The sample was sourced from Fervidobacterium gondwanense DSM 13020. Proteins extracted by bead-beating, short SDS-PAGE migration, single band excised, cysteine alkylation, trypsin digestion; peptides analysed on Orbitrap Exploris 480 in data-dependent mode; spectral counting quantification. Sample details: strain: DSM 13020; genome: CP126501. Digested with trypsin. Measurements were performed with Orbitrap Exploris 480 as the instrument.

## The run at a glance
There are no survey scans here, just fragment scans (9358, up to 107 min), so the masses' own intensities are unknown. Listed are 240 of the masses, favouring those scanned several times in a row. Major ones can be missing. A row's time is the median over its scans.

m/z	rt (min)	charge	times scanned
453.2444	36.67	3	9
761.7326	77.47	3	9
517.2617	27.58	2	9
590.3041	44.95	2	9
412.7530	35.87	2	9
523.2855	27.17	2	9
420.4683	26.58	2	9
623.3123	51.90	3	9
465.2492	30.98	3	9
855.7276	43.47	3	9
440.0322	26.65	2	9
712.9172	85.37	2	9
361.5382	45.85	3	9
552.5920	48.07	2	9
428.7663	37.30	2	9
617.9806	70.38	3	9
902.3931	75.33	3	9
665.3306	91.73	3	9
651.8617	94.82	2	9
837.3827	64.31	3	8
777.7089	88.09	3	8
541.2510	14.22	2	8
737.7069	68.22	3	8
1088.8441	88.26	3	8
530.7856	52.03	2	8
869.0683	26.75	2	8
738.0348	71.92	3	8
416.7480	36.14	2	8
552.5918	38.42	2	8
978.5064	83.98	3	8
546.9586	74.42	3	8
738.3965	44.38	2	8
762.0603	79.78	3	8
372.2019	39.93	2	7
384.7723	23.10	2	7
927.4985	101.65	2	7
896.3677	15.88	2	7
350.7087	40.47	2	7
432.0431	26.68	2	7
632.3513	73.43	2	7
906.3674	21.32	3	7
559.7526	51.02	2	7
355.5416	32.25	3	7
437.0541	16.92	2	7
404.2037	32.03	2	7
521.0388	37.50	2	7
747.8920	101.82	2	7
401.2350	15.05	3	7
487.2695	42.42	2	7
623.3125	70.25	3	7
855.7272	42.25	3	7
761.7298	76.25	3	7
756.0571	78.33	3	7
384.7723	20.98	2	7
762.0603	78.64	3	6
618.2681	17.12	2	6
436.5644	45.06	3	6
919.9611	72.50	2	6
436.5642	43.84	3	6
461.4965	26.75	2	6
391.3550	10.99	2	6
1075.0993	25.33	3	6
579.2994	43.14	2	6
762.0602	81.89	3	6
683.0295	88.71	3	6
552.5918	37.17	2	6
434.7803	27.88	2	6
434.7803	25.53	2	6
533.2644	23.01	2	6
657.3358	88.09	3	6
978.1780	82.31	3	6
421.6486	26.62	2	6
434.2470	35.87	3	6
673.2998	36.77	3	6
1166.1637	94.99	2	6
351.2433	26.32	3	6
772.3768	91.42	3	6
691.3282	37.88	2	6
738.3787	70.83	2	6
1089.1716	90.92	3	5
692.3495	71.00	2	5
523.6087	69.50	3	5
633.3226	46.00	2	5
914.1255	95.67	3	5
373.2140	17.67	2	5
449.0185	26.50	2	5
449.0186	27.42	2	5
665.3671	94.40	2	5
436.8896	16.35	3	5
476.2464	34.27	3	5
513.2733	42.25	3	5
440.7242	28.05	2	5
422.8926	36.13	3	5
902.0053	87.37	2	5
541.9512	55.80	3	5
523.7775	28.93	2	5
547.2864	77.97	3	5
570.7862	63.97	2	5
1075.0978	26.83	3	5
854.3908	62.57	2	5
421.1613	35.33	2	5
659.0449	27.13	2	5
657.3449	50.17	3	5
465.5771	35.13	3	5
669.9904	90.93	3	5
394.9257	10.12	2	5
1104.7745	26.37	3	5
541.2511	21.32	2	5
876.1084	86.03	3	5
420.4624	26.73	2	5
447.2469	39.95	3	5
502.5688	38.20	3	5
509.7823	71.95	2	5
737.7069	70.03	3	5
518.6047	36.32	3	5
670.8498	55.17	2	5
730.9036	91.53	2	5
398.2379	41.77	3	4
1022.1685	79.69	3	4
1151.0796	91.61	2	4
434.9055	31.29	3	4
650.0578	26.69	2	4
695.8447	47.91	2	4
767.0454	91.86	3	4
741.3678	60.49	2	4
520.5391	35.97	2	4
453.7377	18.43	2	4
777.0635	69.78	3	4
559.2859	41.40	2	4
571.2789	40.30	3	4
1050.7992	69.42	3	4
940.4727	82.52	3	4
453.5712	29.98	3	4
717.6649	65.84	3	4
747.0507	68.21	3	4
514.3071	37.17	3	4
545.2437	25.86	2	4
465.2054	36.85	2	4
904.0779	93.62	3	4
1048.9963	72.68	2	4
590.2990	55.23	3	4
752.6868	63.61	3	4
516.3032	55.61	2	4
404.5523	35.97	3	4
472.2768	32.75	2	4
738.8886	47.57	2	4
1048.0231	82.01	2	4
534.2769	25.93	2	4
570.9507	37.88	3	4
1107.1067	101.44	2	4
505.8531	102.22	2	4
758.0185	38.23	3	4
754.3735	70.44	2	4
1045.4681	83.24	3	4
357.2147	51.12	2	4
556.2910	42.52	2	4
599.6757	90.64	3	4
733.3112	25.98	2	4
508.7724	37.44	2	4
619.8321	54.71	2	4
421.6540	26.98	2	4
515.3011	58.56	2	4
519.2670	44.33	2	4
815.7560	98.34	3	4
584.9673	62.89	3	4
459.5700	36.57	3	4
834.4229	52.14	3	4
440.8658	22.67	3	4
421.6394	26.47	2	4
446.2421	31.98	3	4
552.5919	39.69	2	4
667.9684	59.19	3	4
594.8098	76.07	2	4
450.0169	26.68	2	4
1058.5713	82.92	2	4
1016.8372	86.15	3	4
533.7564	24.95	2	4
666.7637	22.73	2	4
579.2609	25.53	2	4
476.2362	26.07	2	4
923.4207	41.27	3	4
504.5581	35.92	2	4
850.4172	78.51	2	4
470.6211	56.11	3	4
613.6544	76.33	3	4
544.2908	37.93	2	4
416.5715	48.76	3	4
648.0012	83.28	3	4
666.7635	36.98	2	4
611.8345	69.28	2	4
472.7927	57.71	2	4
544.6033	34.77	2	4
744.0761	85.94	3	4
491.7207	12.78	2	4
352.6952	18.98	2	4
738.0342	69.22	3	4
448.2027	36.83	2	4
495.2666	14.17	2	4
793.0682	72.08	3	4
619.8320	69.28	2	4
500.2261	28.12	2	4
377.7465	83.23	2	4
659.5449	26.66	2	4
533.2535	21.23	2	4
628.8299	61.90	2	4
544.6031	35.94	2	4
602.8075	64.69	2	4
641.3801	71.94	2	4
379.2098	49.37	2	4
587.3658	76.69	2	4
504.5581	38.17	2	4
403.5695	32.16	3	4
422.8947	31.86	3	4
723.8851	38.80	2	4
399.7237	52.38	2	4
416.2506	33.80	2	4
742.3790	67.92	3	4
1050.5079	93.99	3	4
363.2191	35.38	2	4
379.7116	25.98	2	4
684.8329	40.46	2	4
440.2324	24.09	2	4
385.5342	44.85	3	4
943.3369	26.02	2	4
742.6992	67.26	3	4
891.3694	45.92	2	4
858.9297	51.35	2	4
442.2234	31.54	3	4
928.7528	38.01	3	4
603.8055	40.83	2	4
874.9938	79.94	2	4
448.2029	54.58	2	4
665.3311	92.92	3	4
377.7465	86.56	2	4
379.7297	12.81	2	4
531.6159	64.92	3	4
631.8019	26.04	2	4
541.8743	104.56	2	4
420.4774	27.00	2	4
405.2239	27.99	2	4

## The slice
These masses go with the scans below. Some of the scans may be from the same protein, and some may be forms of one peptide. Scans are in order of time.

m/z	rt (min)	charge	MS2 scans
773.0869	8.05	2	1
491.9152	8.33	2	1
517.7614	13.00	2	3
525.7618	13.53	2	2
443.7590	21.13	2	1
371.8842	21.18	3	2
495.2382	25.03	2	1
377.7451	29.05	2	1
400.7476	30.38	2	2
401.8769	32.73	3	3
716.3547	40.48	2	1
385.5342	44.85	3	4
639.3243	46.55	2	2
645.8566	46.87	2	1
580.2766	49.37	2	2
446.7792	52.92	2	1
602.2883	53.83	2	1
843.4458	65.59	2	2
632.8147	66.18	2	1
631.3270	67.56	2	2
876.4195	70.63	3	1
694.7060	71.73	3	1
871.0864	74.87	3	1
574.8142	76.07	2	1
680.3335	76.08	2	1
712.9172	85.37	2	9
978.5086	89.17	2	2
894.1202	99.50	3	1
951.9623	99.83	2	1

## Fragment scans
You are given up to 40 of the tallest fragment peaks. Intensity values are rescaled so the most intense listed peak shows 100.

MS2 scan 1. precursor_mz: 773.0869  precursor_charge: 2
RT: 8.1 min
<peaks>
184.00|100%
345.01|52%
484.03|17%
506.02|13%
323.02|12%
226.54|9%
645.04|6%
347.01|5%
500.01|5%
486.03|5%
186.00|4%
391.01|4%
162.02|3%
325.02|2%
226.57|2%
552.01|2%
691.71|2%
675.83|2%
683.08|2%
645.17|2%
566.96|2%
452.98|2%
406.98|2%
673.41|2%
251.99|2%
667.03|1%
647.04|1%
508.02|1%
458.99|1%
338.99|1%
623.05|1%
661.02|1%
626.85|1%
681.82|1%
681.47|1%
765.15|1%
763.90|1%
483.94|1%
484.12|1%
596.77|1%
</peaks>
Peaks accounted for: none made
Matches: no reliable match

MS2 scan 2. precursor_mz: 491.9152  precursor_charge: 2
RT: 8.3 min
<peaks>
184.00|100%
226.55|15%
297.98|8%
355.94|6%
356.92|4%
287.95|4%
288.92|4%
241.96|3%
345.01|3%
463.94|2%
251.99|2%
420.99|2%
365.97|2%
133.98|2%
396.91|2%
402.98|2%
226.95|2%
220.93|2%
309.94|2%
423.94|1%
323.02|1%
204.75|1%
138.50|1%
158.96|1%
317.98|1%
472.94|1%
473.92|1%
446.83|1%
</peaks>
Peaks accounted for: none made
Matches: not identified

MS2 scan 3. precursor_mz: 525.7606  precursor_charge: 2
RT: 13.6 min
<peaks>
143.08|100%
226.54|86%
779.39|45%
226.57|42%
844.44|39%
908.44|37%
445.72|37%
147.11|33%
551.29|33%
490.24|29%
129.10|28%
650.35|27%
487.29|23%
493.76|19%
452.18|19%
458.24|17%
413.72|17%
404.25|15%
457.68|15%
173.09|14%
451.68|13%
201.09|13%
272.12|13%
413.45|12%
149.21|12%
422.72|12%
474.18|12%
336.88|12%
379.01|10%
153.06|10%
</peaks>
Peaks accounted for: [(147.11, "y1 +K"), (404.25, "y3 +KE"), (551.29, "y4 +M[+15.9949]"), (650.35, "y5 +V"), (779.39, "y6 +E"), (908.44, "y7 +E"), (490.24, "y8^2 +A"), (143.08, "b2 +AA"), (272.12, "b3 +E"), (129.10, "y1-18"), (487.29, "y4-64"), (844.44, "y7-64"), (445.72, "y7-18^2"), (458.24, "y8-64^2"), (493.76, "prec-64^2"), (173.09, "internal AE-28"), (201.09, "internal AE")]
Matches: {"AAEEVM[+15.9949]KEK": "almost certain"}

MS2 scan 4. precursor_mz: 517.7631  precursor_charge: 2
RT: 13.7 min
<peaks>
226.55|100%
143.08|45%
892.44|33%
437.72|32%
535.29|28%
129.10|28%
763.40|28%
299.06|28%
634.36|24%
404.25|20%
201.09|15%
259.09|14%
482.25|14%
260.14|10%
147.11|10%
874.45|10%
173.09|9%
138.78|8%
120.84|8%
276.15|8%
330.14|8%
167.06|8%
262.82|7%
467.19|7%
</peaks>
Against scan 3, the neutral mass is about 15.99 Da lighter. Shared peaks include that scan's b2, y1 and y3. Shifted by that mass, divided by the ion's charge: that scan's y4 to 535.29, y5 to 634.36, y6 to 763.40, y7 to 892.44, y8^2 to 482.25.
Peaks accounted for: [(147.11, "y1 +K"), (276.15, "y2 +E"), (404.25, "y3 +K"), (535.29, "y4 +M"), (634.36, "y5 +V"), (763.40, "y6 +E"), (892.44, "y7 +E"), (482.25, "y8^2 +A"), (143.08, "b2 +AA"), (129.10, "y1-18"), (874.45, "y7-18"), (437.72, "y7-18^2"), (173.09, "internal AE-28"), (201.09, "internal AE"), (259.09, "internal EE")]
Matches: {"AAEEVMKEK": "almost certain"}

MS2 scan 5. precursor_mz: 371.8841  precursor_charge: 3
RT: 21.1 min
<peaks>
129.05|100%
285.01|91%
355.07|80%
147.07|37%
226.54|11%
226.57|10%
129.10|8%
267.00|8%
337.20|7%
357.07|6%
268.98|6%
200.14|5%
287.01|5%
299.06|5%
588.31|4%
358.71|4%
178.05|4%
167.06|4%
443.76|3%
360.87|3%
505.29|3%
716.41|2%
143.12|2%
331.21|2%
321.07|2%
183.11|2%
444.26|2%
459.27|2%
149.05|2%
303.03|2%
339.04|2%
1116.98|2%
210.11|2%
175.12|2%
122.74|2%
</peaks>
Peaks accounted for: [(175.12, "y1 +R"), (331.21, "y3 +GV"), (459.27, "y4 +Q"), (588.31, "y5 +E"), (716.41, "y6 +K"), (358.71, "y6^2"), (443.76, "y8^2 +GL"), (200.14, "a2")]
Matches: {"NLGLKEQGVR": "highly likely"}

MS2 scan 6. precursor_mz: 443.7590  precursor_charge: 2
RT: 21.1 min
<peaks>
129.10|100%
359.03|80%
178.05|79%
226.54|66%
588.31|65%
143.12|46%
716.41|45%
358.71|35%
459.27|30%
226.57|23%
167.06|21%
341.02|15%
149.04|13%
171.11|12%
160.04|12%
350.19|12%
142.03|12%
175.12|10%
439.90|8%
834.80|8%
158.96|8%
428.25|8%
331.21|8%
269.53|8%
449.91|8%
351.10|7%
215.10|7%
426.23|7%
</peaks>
Compared with scan 5, this peptide measures about 227.13 Da lighter. The peaks in common include that scan's y1, y3, y4, y5, y6 and y6^2.
Peaks accounted for: [(175.12, "y1 +R"), (331.21, "y3 +GV"), (459.27, "y4 +Q"), (588.31, "y5 +E"), (716.41, "y6 +K"), (358.71, "y6^2"), (171.11, "b2 +GL"), (428.25, "b4 +KE"), (350.19, "y6-17^2"), (143.12, "a2")]
Matches: {"GLKEQGVR": "almost certain"}

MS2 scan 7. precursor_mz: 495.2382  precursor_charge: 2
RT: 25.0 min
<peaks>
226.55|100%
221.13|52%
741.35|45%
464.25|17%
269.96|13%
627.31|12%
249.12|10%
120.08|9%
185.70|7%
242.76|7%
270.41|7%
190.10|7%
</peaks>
Peaks accounted for: [(464.25, "y4"), (627.31, "y5 +Y"), (741.35, "y6 +N"), (249.12, "b2 +TF"), (221.13, "a2"), (120.08, "F immonium")]
Matches: {"TFNYTSTR": "highly likely"}

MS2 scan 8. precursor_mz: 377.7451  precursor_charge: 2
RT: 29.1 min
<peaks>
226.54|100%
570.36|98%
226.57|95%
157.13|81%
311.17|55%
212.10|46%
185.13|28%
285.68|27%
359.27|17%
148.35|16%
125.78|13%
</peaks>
Peaks accounted for: none made
Matches: unidentified

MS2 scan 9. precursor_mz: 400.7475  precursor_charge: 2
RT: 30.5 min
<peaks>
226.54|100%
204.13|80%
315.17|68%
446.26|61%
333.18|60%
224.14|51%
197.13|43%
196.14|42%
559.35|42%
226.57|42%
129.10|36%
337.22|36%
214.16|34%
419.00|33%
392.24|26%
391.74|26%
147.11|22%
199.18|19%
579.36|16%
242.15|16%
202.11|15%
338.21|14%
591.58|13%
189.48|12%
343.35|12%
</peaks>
Peaks accounted for: [(147.11, "y1 +K"), (204.13, "y2 +G"), (333.18, "y3 +E"), (446.26, "y4 +I"), (559.35, "y5 +I"), (242.15, "b2 +QL"), (129.10, "y1-18"), (315.17, "y3-18"), (224.14, "b2-18"), (337.22, "b3-18"), (338.21, "b3-17"), (579.36, "b5-18"), (214.16, "a2"), (391.74, "prec-18^2"), (392.24, "prec-18^2 M+1")]
Matches: {"QLIIEGK": "highly likely", "QLLIEGK": "less likely"}
Leucine and isoleucine cannot be told apart here.

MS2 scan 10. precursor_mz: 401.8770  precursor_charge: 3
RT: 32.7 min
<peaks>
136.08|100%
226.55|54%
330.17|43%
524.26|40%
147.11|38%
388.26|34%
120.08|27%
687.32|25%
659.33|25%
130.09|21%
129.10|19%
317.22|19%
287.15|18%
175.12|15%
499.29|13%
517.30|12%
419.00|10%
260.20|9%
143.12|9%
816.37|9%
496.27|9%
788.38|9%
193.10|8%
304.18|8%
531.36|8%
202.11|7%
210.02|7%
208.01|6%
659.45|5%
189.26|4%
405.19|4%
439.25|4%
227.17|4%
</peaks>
Peaks accounted for: [(147.11, "y1 +K"), (260.20, "y2 +I"), (317.22, "y3 +G"), (388.26, "y4 +A"), (517.30, "y5 +E"), (304.18, "b2 +FR"), (524.26, "b4 +YG"), (687.32, "b5 +Y"), (816.37, "b6 +E"), (129.10, "y1-18"), (130.09, "y1-17"), (499.29, "y5-18"), (287.15, "b2-17"), (439.25, "a3"), (496.27, "a4"), (659.33, "a5"), (788.38, "a6"), (120.08, "F immonium"), (136.08, "Y immonium")]
Matches: {"FRYGYEAGIK": "almost certain"}

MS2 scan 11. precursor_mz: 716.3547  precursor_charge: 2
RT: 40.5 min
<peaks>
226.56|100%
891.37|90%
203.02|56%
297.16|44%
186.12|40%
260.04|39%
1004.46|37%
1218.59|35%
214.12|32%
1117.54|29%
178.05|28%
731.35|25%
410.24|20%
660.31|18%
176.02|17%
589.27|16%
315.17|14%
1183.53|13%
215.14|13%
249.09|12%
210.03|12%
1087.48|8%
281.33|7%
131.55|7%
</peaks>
Peaks accounted for: [(589.27, "y5"), (660.31, "y6 +A"), (731.35, "y7 +A"), (891.37, "y8 +C[+57.0215]"), (1004.46, "y9 +I"), (1117.54, "y10 +L"), (1218.59, "y11 +T"), (214.12, "b2 +NV"), (315.17, "b3 +T"), (297.16, "b3-18"), (410.24, "b4-18"), (186.12, "a2"), (215.14, "internal TL")]
Matches: {"NVTLIC[+57.0215]AAGNENR": "almost certain"}

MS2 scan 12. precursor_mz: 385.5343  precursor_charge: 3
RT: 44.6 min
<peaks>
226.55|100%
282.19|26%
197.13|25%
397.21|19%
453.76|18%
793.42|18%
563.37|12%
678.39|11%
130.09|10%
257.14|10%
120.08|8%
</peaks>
Peaks accounted for: [(563.37, "y4"), (282.19, "y4^2"), (678.39, "y5 +D"), (793.42, "y6 +D"), (397.21, "y6^2"), (453.76, "y7^2 +L"), (130.09, "y1-17"), (120.08, "F immonium")]
Matches: {"M[+15.9949]TLDDFRIK": "almost certain"}

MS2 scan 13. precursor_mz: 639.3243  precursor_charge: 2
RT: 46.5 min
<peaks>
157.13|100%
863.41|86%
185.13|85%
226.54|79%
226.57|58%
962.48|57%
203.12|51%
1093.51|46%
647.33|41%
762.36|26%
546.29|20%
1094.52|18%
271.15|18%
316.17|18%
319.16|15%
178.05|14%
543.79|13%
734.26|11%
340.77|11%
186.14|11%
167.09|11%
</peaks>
Peaks accounted for: [(319.16, "y3 +GDK"), (546.29, "y6 +GGL"), (647.33, "y7 +T"), (762.36, "y8 +D"), (863.41, "y9 +T"), (962.48, "y10 +V"), (1093.51, "y11 +M"), (185.13, "b2 +AI"), (316.17, "b3 +M"), (157.13, "a2")]
Matches: {"AIMVTDTGGLGDK": "almost certain"}

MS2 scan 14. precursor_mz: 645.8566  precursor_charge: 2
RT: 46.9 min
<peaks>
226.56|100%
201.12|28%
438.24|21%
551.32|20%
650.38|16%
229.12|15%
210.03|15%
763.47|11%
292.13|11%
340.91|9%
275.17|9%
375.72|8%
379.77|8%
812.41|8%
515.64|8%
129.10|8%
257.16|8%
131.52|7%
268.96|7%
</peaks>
Peaks accounted for: [(275.17, "y2 +QK"), (438.24, "y3 +Y"), (551.32, "y4 +L"), (650.38, "y5 +V"), (763.47, "y6 +L"), (229.12, "b2 +VE"), (129.10, "y1-18"), (257.16, "y2-18"), (201.12, "a2")]
Matches: {"VENNALVLYQK": "almost certain"}

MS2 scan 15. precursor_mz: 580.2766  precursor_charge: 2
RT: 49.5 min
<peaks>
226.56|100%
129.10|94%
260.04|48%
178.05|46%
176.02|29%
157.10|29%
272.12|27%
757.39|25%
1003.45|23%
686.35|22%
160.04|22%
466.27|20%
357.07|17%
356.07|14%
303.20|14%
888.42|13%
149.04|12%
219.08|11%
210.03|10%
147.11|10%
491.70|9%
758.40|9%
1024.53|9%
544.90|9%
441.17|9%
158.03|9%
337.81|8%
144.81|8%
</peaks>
Peaks accounted for: [(147.11, "y1 +K"), (303.20, "y3 +GV"), (466.27, "y4 +Y"), (686.35, "y6 +GY"), (757.39, "y7 +A"), (888.42, "y8 +M"), (1003.45, "y9 +D"), (157.10, "b2 +GV"), (272.12, "b3 +D"), (129.10, "a2")]
Matches: {"GVDMAGYYGVK": "almost certain"}

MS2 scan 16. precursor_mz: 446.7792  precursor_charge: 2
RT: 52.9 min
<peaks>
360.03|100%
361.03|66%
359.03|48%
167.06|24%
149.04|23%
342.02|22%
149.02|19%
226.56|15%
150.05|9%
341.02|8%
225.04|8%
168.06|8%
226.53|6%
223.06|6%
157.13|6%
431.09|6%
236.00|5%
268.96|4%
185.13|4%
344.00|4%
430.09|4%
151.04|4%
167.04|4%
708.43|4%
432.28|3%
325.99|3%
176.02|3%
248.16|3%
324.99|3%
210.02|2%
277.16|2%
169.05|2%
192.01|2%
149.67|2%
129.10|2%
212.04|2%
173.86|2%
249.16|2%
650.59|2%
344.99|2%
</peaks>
Peaks accounted for: [(248.16, "y2 +TK"), (432.28, "y4 +IA"), (708.43, "y6 +LY"), (185.13, "b2 +LA"), (129.10, "y1-18"), (157.13, "a2")]
Matches: {"LALYIATK": "highly likely"}

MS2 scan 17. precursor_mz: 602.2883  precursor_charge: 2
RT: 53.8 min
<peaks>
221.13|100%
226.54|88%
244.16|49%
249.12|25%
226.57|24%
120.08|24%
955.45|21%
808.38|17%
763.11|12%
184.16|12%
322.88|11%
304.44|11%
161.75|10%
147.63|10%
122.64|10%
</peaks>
Peaks accounted for: [(244.16, "y2 +PK"), (808.38, "y7"), (955.45, "y8 +F"), (249.12, "b2 +TF"), (221.13, "a2"), (120.08, "F immonium")]
Matches: {"TFFTANYDPK": "highly likely"}

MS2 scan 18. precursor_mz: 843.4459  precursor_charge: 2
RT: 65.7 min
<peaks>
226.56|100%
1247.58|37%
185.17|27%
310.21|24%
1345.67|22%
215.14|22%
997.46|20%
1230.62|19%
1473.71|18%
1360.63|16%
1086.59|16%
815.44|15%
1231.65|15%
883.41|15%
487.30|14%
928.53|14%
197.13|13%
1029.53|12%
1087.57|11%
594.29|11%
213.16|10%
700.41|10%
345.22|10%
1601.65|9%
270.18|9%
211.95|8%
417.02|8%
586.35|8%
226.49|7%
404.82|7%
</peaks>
Peaks accounted for: [(345.22, "y3 +GIR"), (487.30, "y5 +AA"), (700.41, "y7 +NV"), (815.44, "y8 +D"), (928.53, "y9 +L"), (1086.59, "y11 +GT"), (1230.62, "y13 +GS"), (1345.67, "y14 +D"), (1473.71, "y16 +GA"), (213.16, "b2 +VL"), (270.18, "b3 +G"), (185.17, "a2")]
Matches: {"VLGADGSGTLDNVAAGIR": "almost certain"}
Likely co-fragmented peptide: ITILSYNSTTGNFEK, 2+, precursor 844.43. Ions: b2 215.14, y5 594.29, y8 883.41, y9 997.46, y12 1360.63

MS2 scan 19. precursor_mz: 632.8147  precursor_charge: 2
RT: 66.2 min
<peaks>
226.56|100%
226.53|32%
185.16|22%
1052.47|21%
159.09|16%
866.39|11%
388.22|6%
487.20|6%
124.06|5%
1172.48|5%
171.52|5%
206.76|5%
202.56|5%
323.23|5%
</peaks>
Peaks accounted for: [(388.22, "y4"), (866.39, "y8"), (1052.47, "y9 +W"), (185.16, "a2"), (159.09, "W immonium")]
Matches: {"LVWSDEFSGPK": "highly likely"}

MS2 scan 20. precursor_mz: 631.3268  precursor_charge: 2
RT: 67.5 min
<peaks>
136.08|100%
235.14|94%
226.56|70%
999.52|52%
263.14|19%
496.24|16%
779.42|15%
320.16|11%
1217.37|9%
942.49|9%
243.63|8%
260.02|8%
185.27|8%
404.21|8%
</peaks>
Peaks accounted for: [(496.24, "y4"), (779.42, "y7 +GLI"), (942.49, "y8 +Y"), (999.52, "y9 +G"), (263.14, "b2 +YV"), (320.16, "b3 +G"), (235.14, "a2"), (136.08, "Y immonium")]
Matches: {"YVGYGLIDAYK": "highly likely"}

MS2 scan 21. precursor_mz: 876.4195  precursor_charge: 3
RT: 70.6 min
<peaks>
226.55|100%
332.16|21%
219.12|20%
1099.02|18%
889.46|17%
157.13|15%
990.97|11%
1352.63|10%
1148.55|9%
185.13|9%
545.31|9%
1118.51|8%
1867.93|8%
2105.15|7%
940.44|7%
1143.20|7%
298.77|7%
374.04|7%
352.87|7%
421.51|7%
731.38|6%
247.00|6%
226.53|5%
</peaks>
Peaks accounted for: [(545.31, "y5"), (731.38, "y6 +W"), (889.46, "y8 +GT"), (1118.51, "y10 +ND"), (1352.63, "y12 +SF"), (940.44, "y18^2"), (990.97, "y19^2 +T"), (1099.02, "y21^2 +TD"), (1148.55, "y22^2 +V"), (185.13, "b2 +AI"), (332.16, "b3 +M[+15.9949]"), (157.13, "a2")]
Matches: {"AIM[+15.9949]VTDTGGLGDKSFNDGTWAGIER": "highly likely"}

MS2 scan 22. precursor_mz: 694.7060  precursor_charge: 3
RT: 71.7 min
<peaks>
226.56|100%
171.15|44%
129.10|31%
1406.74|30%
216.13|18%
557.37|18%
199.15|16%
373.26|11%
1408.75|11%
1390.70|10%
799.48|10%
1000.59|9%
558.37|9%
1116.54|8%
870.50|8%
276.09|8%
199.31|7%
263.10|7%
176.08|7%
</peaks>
Peaks accounted for: [(373.26, "y3 +VVR"), (557.37, "y5 +AI"), (799.48, "y7 +NQ"), (870.50, "y8 +A"), (1406.74, "y12"), (199.15, "b2 +VV"), (171.15, "a2")]
Matches: {"VVDFSKPYFEANQAIVVR": "highly likely"}

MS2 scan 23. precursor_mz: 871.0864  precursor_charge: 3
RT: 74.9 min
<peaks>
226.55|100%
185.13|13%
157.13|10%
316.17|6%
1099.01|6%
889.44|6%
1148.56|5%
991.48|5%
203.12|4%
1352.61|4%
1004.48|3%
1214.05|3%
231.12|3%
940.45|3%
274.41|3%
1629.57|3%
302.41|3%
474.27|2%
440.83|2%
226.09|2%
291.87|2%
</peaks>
Relative to scan 21, the neutral mass is about 16.00 Da lighter. Recurring here: that scan's b2, y8, y12, y18^2, y21^2 and y22^2. Moved by the same mass: that scan's b3 to 316.17.
Peaks accounted for: [(474.27, "y4"), (889.44, "y8"), (1004.48, "y9 +D"), (1352.61, "y12 +SFN"), (940.45, "y18^2"), (1099.01, "y21^2 +TDT"), (1148.56, "y22^2 +V"), (1214.05, "y23^2 +M"), (185.13, "b2 +AI"), (316.17, "b3 +M"), (157.13, "a2")]
Matches: {"AIMVTDTGGLGDKSFNDGTWAGIER": "highly likely"}

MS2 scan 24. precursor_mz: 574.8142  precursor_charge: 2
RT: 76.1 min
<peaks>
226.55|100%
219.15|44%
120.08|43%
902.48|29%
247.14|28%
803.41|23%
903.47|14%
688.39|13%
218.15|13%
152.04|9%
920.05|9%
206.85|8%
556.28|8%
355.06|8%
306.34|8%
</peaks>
Peaks accounted for: [(218.15, "y2 +AK"), (688.39, "y6"), (803.41, "y7 +D"), (902.48, "y8 +V"), (247.14, "b2 +VF"), (219.15, "a2"), (120.08, "F immonium")]
Matches: {"VFVDLLEDAK": "highly likely"}

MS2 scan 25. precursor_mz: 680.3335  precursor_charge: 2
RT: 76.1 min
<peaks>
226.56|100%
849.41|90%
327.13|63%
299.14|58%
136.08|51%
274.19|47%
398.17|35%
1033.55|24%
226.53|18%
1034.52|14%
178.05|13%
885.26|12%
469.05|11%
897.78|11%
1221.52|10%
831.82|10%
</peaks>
Peaks accounted for: [(274.19, "y2 +VR"), (849.41, "y7"), (1033.55, "y9 +AL"), (327.13, "b2 +YY"), (398.17, "b3 +A"), (299.14, "a2"), (136.08, "Y immonium")]
Matches: {"YYALPFDTDVR": "highly likely"}

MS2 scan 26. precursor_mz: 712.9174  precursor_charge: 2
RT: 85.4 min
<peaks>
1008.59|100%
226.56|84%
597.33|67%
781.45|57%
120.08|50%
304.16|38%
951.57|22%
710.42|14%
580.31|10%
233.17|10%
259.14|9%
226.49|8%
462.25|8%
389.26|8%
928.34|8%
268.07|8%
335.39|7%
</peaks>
Peaks accounted for: [(597.33, "y5"), (710.42, "y6 +I"), (781.45, "y7 +A"), (951.57, "y9 +GI"), (1008.59, "y10 +G"), (304.16, "b3 +VGF"), (580.31, "y5-17"), (120.08, "F immonium")]
Matches: {"VGFIGGIAIPPVER": "highly likely"}

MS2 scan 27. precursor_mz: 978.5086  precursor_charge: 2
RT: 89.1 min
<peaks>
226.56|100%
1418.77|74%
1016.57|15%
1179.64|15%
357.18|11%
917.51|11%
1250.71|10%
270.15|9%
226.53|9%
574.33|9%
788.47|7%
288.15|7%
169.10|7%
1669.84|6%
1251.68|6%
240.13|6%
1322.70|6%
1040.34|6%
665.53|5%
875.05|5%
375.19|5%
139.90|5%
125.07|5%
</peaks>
Peaks accounted for: [(574.33, "y6"), (788.47, "y8 +TI"), (917.51, "y9 +E"), (1016.57, "y10 +V"), (1179.64, "y11 +Y"), (1418.77, "y14 +PAA"), (288.15, "b3 +SSL"), (375.19, "b4 +S"), (270.15, "b3-18"), (357.18, "b4-18"), (169.10, "internal PA"), (240.13, "internal PAA")]
Matches: {"SSLSYPAAYVETIAVGATR": "highly likely"}

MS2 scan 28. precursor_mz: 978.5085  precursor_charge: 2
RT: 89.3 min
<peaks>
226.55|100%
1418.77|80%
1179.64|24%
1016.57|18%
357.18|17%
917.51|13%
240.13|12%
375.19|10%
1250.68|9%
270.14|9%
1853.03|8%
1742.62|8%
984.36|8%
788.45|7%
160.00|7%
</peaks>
Same precursor as scan 27 and at about the same time. The peaks in common include that scan's b4, y8, y9, y10, y11 and y14.
Peaks accounted for: [(788.45, "y8"), (917.51, "y9 +E"), (1016.57, "y10 +V"), (1179.64, "y11 +Y"), (1250.68, "y12 +A"), (1418.77, "y14 +PA"), (375.19, "b4"), (270.14, "b3-18"), (357.18, "b4-18"), (240.13, "internal PAA")]
Matches: {"SSLSYPAAYVETIAVGATR": "highly likely"}

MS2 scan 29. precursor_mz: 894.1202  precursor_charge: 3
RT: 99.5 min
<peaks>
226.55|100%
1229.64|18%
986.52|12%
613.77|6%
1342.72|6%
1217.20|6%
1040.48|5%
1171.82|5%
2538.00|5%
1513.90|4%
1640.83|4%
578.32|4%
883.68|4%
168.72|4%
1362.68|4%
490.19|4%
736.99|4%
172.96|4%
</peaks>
Peaks accounted for: [(986.52, "y8"), (1229.64, "y11 +GSV"), (1342.72, "y12 +I")]
Matches: {"YC[+57.0215]M[+15.9949]QLSQIQGLIGSVEEQLAQLR": "about even"}

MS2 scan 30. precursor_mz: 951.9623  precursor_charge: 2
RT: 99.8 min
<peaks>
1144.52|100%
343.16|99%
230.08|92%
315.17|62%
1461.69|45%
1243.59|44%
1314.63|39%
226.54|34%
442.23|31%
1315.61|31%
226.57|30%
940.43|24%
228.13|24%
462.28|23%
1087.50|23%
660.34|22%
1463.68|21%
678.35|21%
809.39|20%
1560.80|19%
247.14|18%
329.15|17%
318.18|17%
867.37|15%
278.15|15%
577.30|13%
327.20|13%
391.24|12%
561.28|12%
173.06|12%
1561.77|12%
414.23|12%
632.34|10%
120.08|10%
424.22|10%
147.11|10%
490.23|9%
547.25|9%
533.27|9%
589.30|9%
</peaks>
Peaks accounted for: [(147.11, "y1 +K"), (278.15, "y2 +M"), (391.24, "y3 +L"), (462.28, "y4 +A"), (577.30, "y5 +D"), (678.35, "y6 +T"), (809.39, "y7 +M"), (940.43, "y8 +M"), (1087.50, "y9 +F"), (1144.52, "y10 +G"), (1243.59, "y11 +V"), (1314.63, "y12 +A"), (1461.69, "y13 +F"), (173.06, "b2 +DG"), (230.08, "b3 +G"), (343.16, "b4 +I"), (442.23, "b5 +V"), (589.30, "b6 +F"), (660.34, "b7 +A"), (424.22, "b5-18"), (315.17, "a4"), (414.23, "a5"), (632.34, "a7"), (228.13, "internal GGI"), (247.14, "internal VF"), (318.18, "internal VFA"), (327.20, "internal GGIV"), (120.08, "F immonium")]
Matches: {"DGGIVFAVGFMMTDALMK": "almost certain"}

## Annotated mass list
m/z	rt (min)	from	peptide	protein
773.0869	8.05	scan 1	unknown	-
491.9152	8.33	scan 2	unknown	-
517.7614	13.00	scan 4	AAEEVMKEK	Nucleoside-binding protein (A0A1M7RVM2)
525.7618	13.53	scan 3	AAEEVM[+15.9949]KEK	Nucleoside-binding protein (A0A1M7RVM2)
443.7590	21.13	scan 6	GLKEQGVR	Nucleoside-binding protein (A0A1M7RVM2)
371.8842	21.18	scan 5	NLGLKEQGVR	Nucleoside-binding protein (A0A1M7RVM2)
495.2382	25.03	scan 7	TFNYTSTR	Glycosyl hydrolases family 16 (A0A1M7S4L0)
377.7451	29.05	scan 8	unknown	-
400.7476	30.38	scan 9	QLIIEGK	Nucleoside-binding protein (A0A1M7RVM2)
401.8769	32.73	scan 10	FRYGYEAGIK	Nucleoside-binding protein (A0A1M7RVM2)
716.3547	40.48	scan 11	NVTLIC[+57.0215]AAGNENR	Serine protease, subtilisin family (A0A1M7SJN5)
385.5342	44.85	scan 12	M[+15.9949]TLDDFRIK	-
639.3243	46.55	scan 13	AIMVTDTGGLGDK	Nucleoside-binding protein (A0A1M7RVM2)
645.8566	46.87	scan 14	VENNALVLYQK	Uncharacterized protein (A0A1M7TCG4)
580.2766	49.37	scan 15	GVDMAGYYGVK	Nucleoside-binding protein (A0A1M7RVM2)
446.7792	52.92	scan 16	LALYIATK	Carbohydrate ABC transporter substrate-binding protein, CUT1 family (A0A1M7T3M6)
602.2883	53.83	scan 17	TFFTANYDPK	Uncharacterized protein (A0A1M7TCG4)
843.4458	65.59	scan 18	VLGADGSGTLDNVAAGIR	Serine protease, subtilisin family (A0A1M7SJN5)
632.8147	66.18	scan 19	LVWSDEFSGPK	Glycosyl hydrolases family 16 (A0A1M7S4L0)
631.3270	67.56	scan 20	YVGYGLIDAYK	Serine protease, subtilisin family (A0A1M7SJN5)
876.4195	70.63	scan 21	AIM[+15.9949]VTDTGGLGDKSFNDGTWAGIER	Nucleoside-binding protein (A0A1M7RVM2)
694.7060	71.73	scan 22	VVDFSKPYFEANQAIVVR	Amino acid ABC transporter substrate-binding protein, PAAT family (A0A1M7SKQ6)
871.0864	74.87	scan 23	AIMVTDTGGLGDKSFNDGTWAGIER	Nucleoside-binding protein (A0A1M7RVM2)
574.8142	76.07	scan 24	VFVDLLEDAK	Carbohydrate ABC transporter substrate-binding protein, CUT1 family (A0A1M7T3M6)
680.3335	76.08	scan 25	YYALPFDTDVR	Carbohydrate ABC transporter substrate-binding protein, CUT1 family (A0A1M7T3M6)
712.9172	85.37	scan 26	VGFIGGIAIPPVER	Nucleoside-binding protein (A0A1M7RVM2)
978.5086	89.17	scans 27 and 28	SSLSYPAAYVETIAVGATR	Serine protease, subtilisin family (A0A1M7SJN5)
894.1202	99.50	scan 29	YC[+57.0215]M[+15.9949]QLSQIQGLIGSVEEQLAQLR (uncertain)	-
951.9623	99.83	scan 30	DGGIVFAVGFMMTDALMK	Nucleoside-binding protein (A0A1M7RVM2)

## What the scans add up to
- Scans 3, 4, 5, 6, 9, 10, 13, 15, 21, 23, 26 and 30: 10 peptides of Nucleoside-binding protein (SAMN02745226_00224, A0A1M7RVM2). These scans cover residues 22-46, 73-99, 150-173, 279-289, 302-311 and 338-344 of its 366 residues.
- Scans 7 and 19: 2 peptides of Glycosyl hydrolases family 16 (SAMN02745226_00451, A0A1M7S4L0). These scans cover residues 39-49 and 101-108 of its 283 residues.
- Scans 11, 18, 20, 27 and 28: 4 peptides of Serine protease, subtilisin family (SAMN02745226_00958, A0A1M7SJN5). These scans cover residues 223-240, 273-304 and 423-433 of its 437 residues.
- Scans 14 and 17: 2 peptides of Uncharacterized protein (SAMN02745226_01825, A0A1M7TCG4). These scans cover residues 186-196 and 363-372 of its 415 residues.
- Scans 16, 24 and 25: 3 peptides of Carbohydrate ABC transporter substrate-binding protein, CUT1 family (SAMN02745226_01499, A0A1M7T3M6). These scans cover residues 136-146, 324-331 and 362-371 of its 423 residues.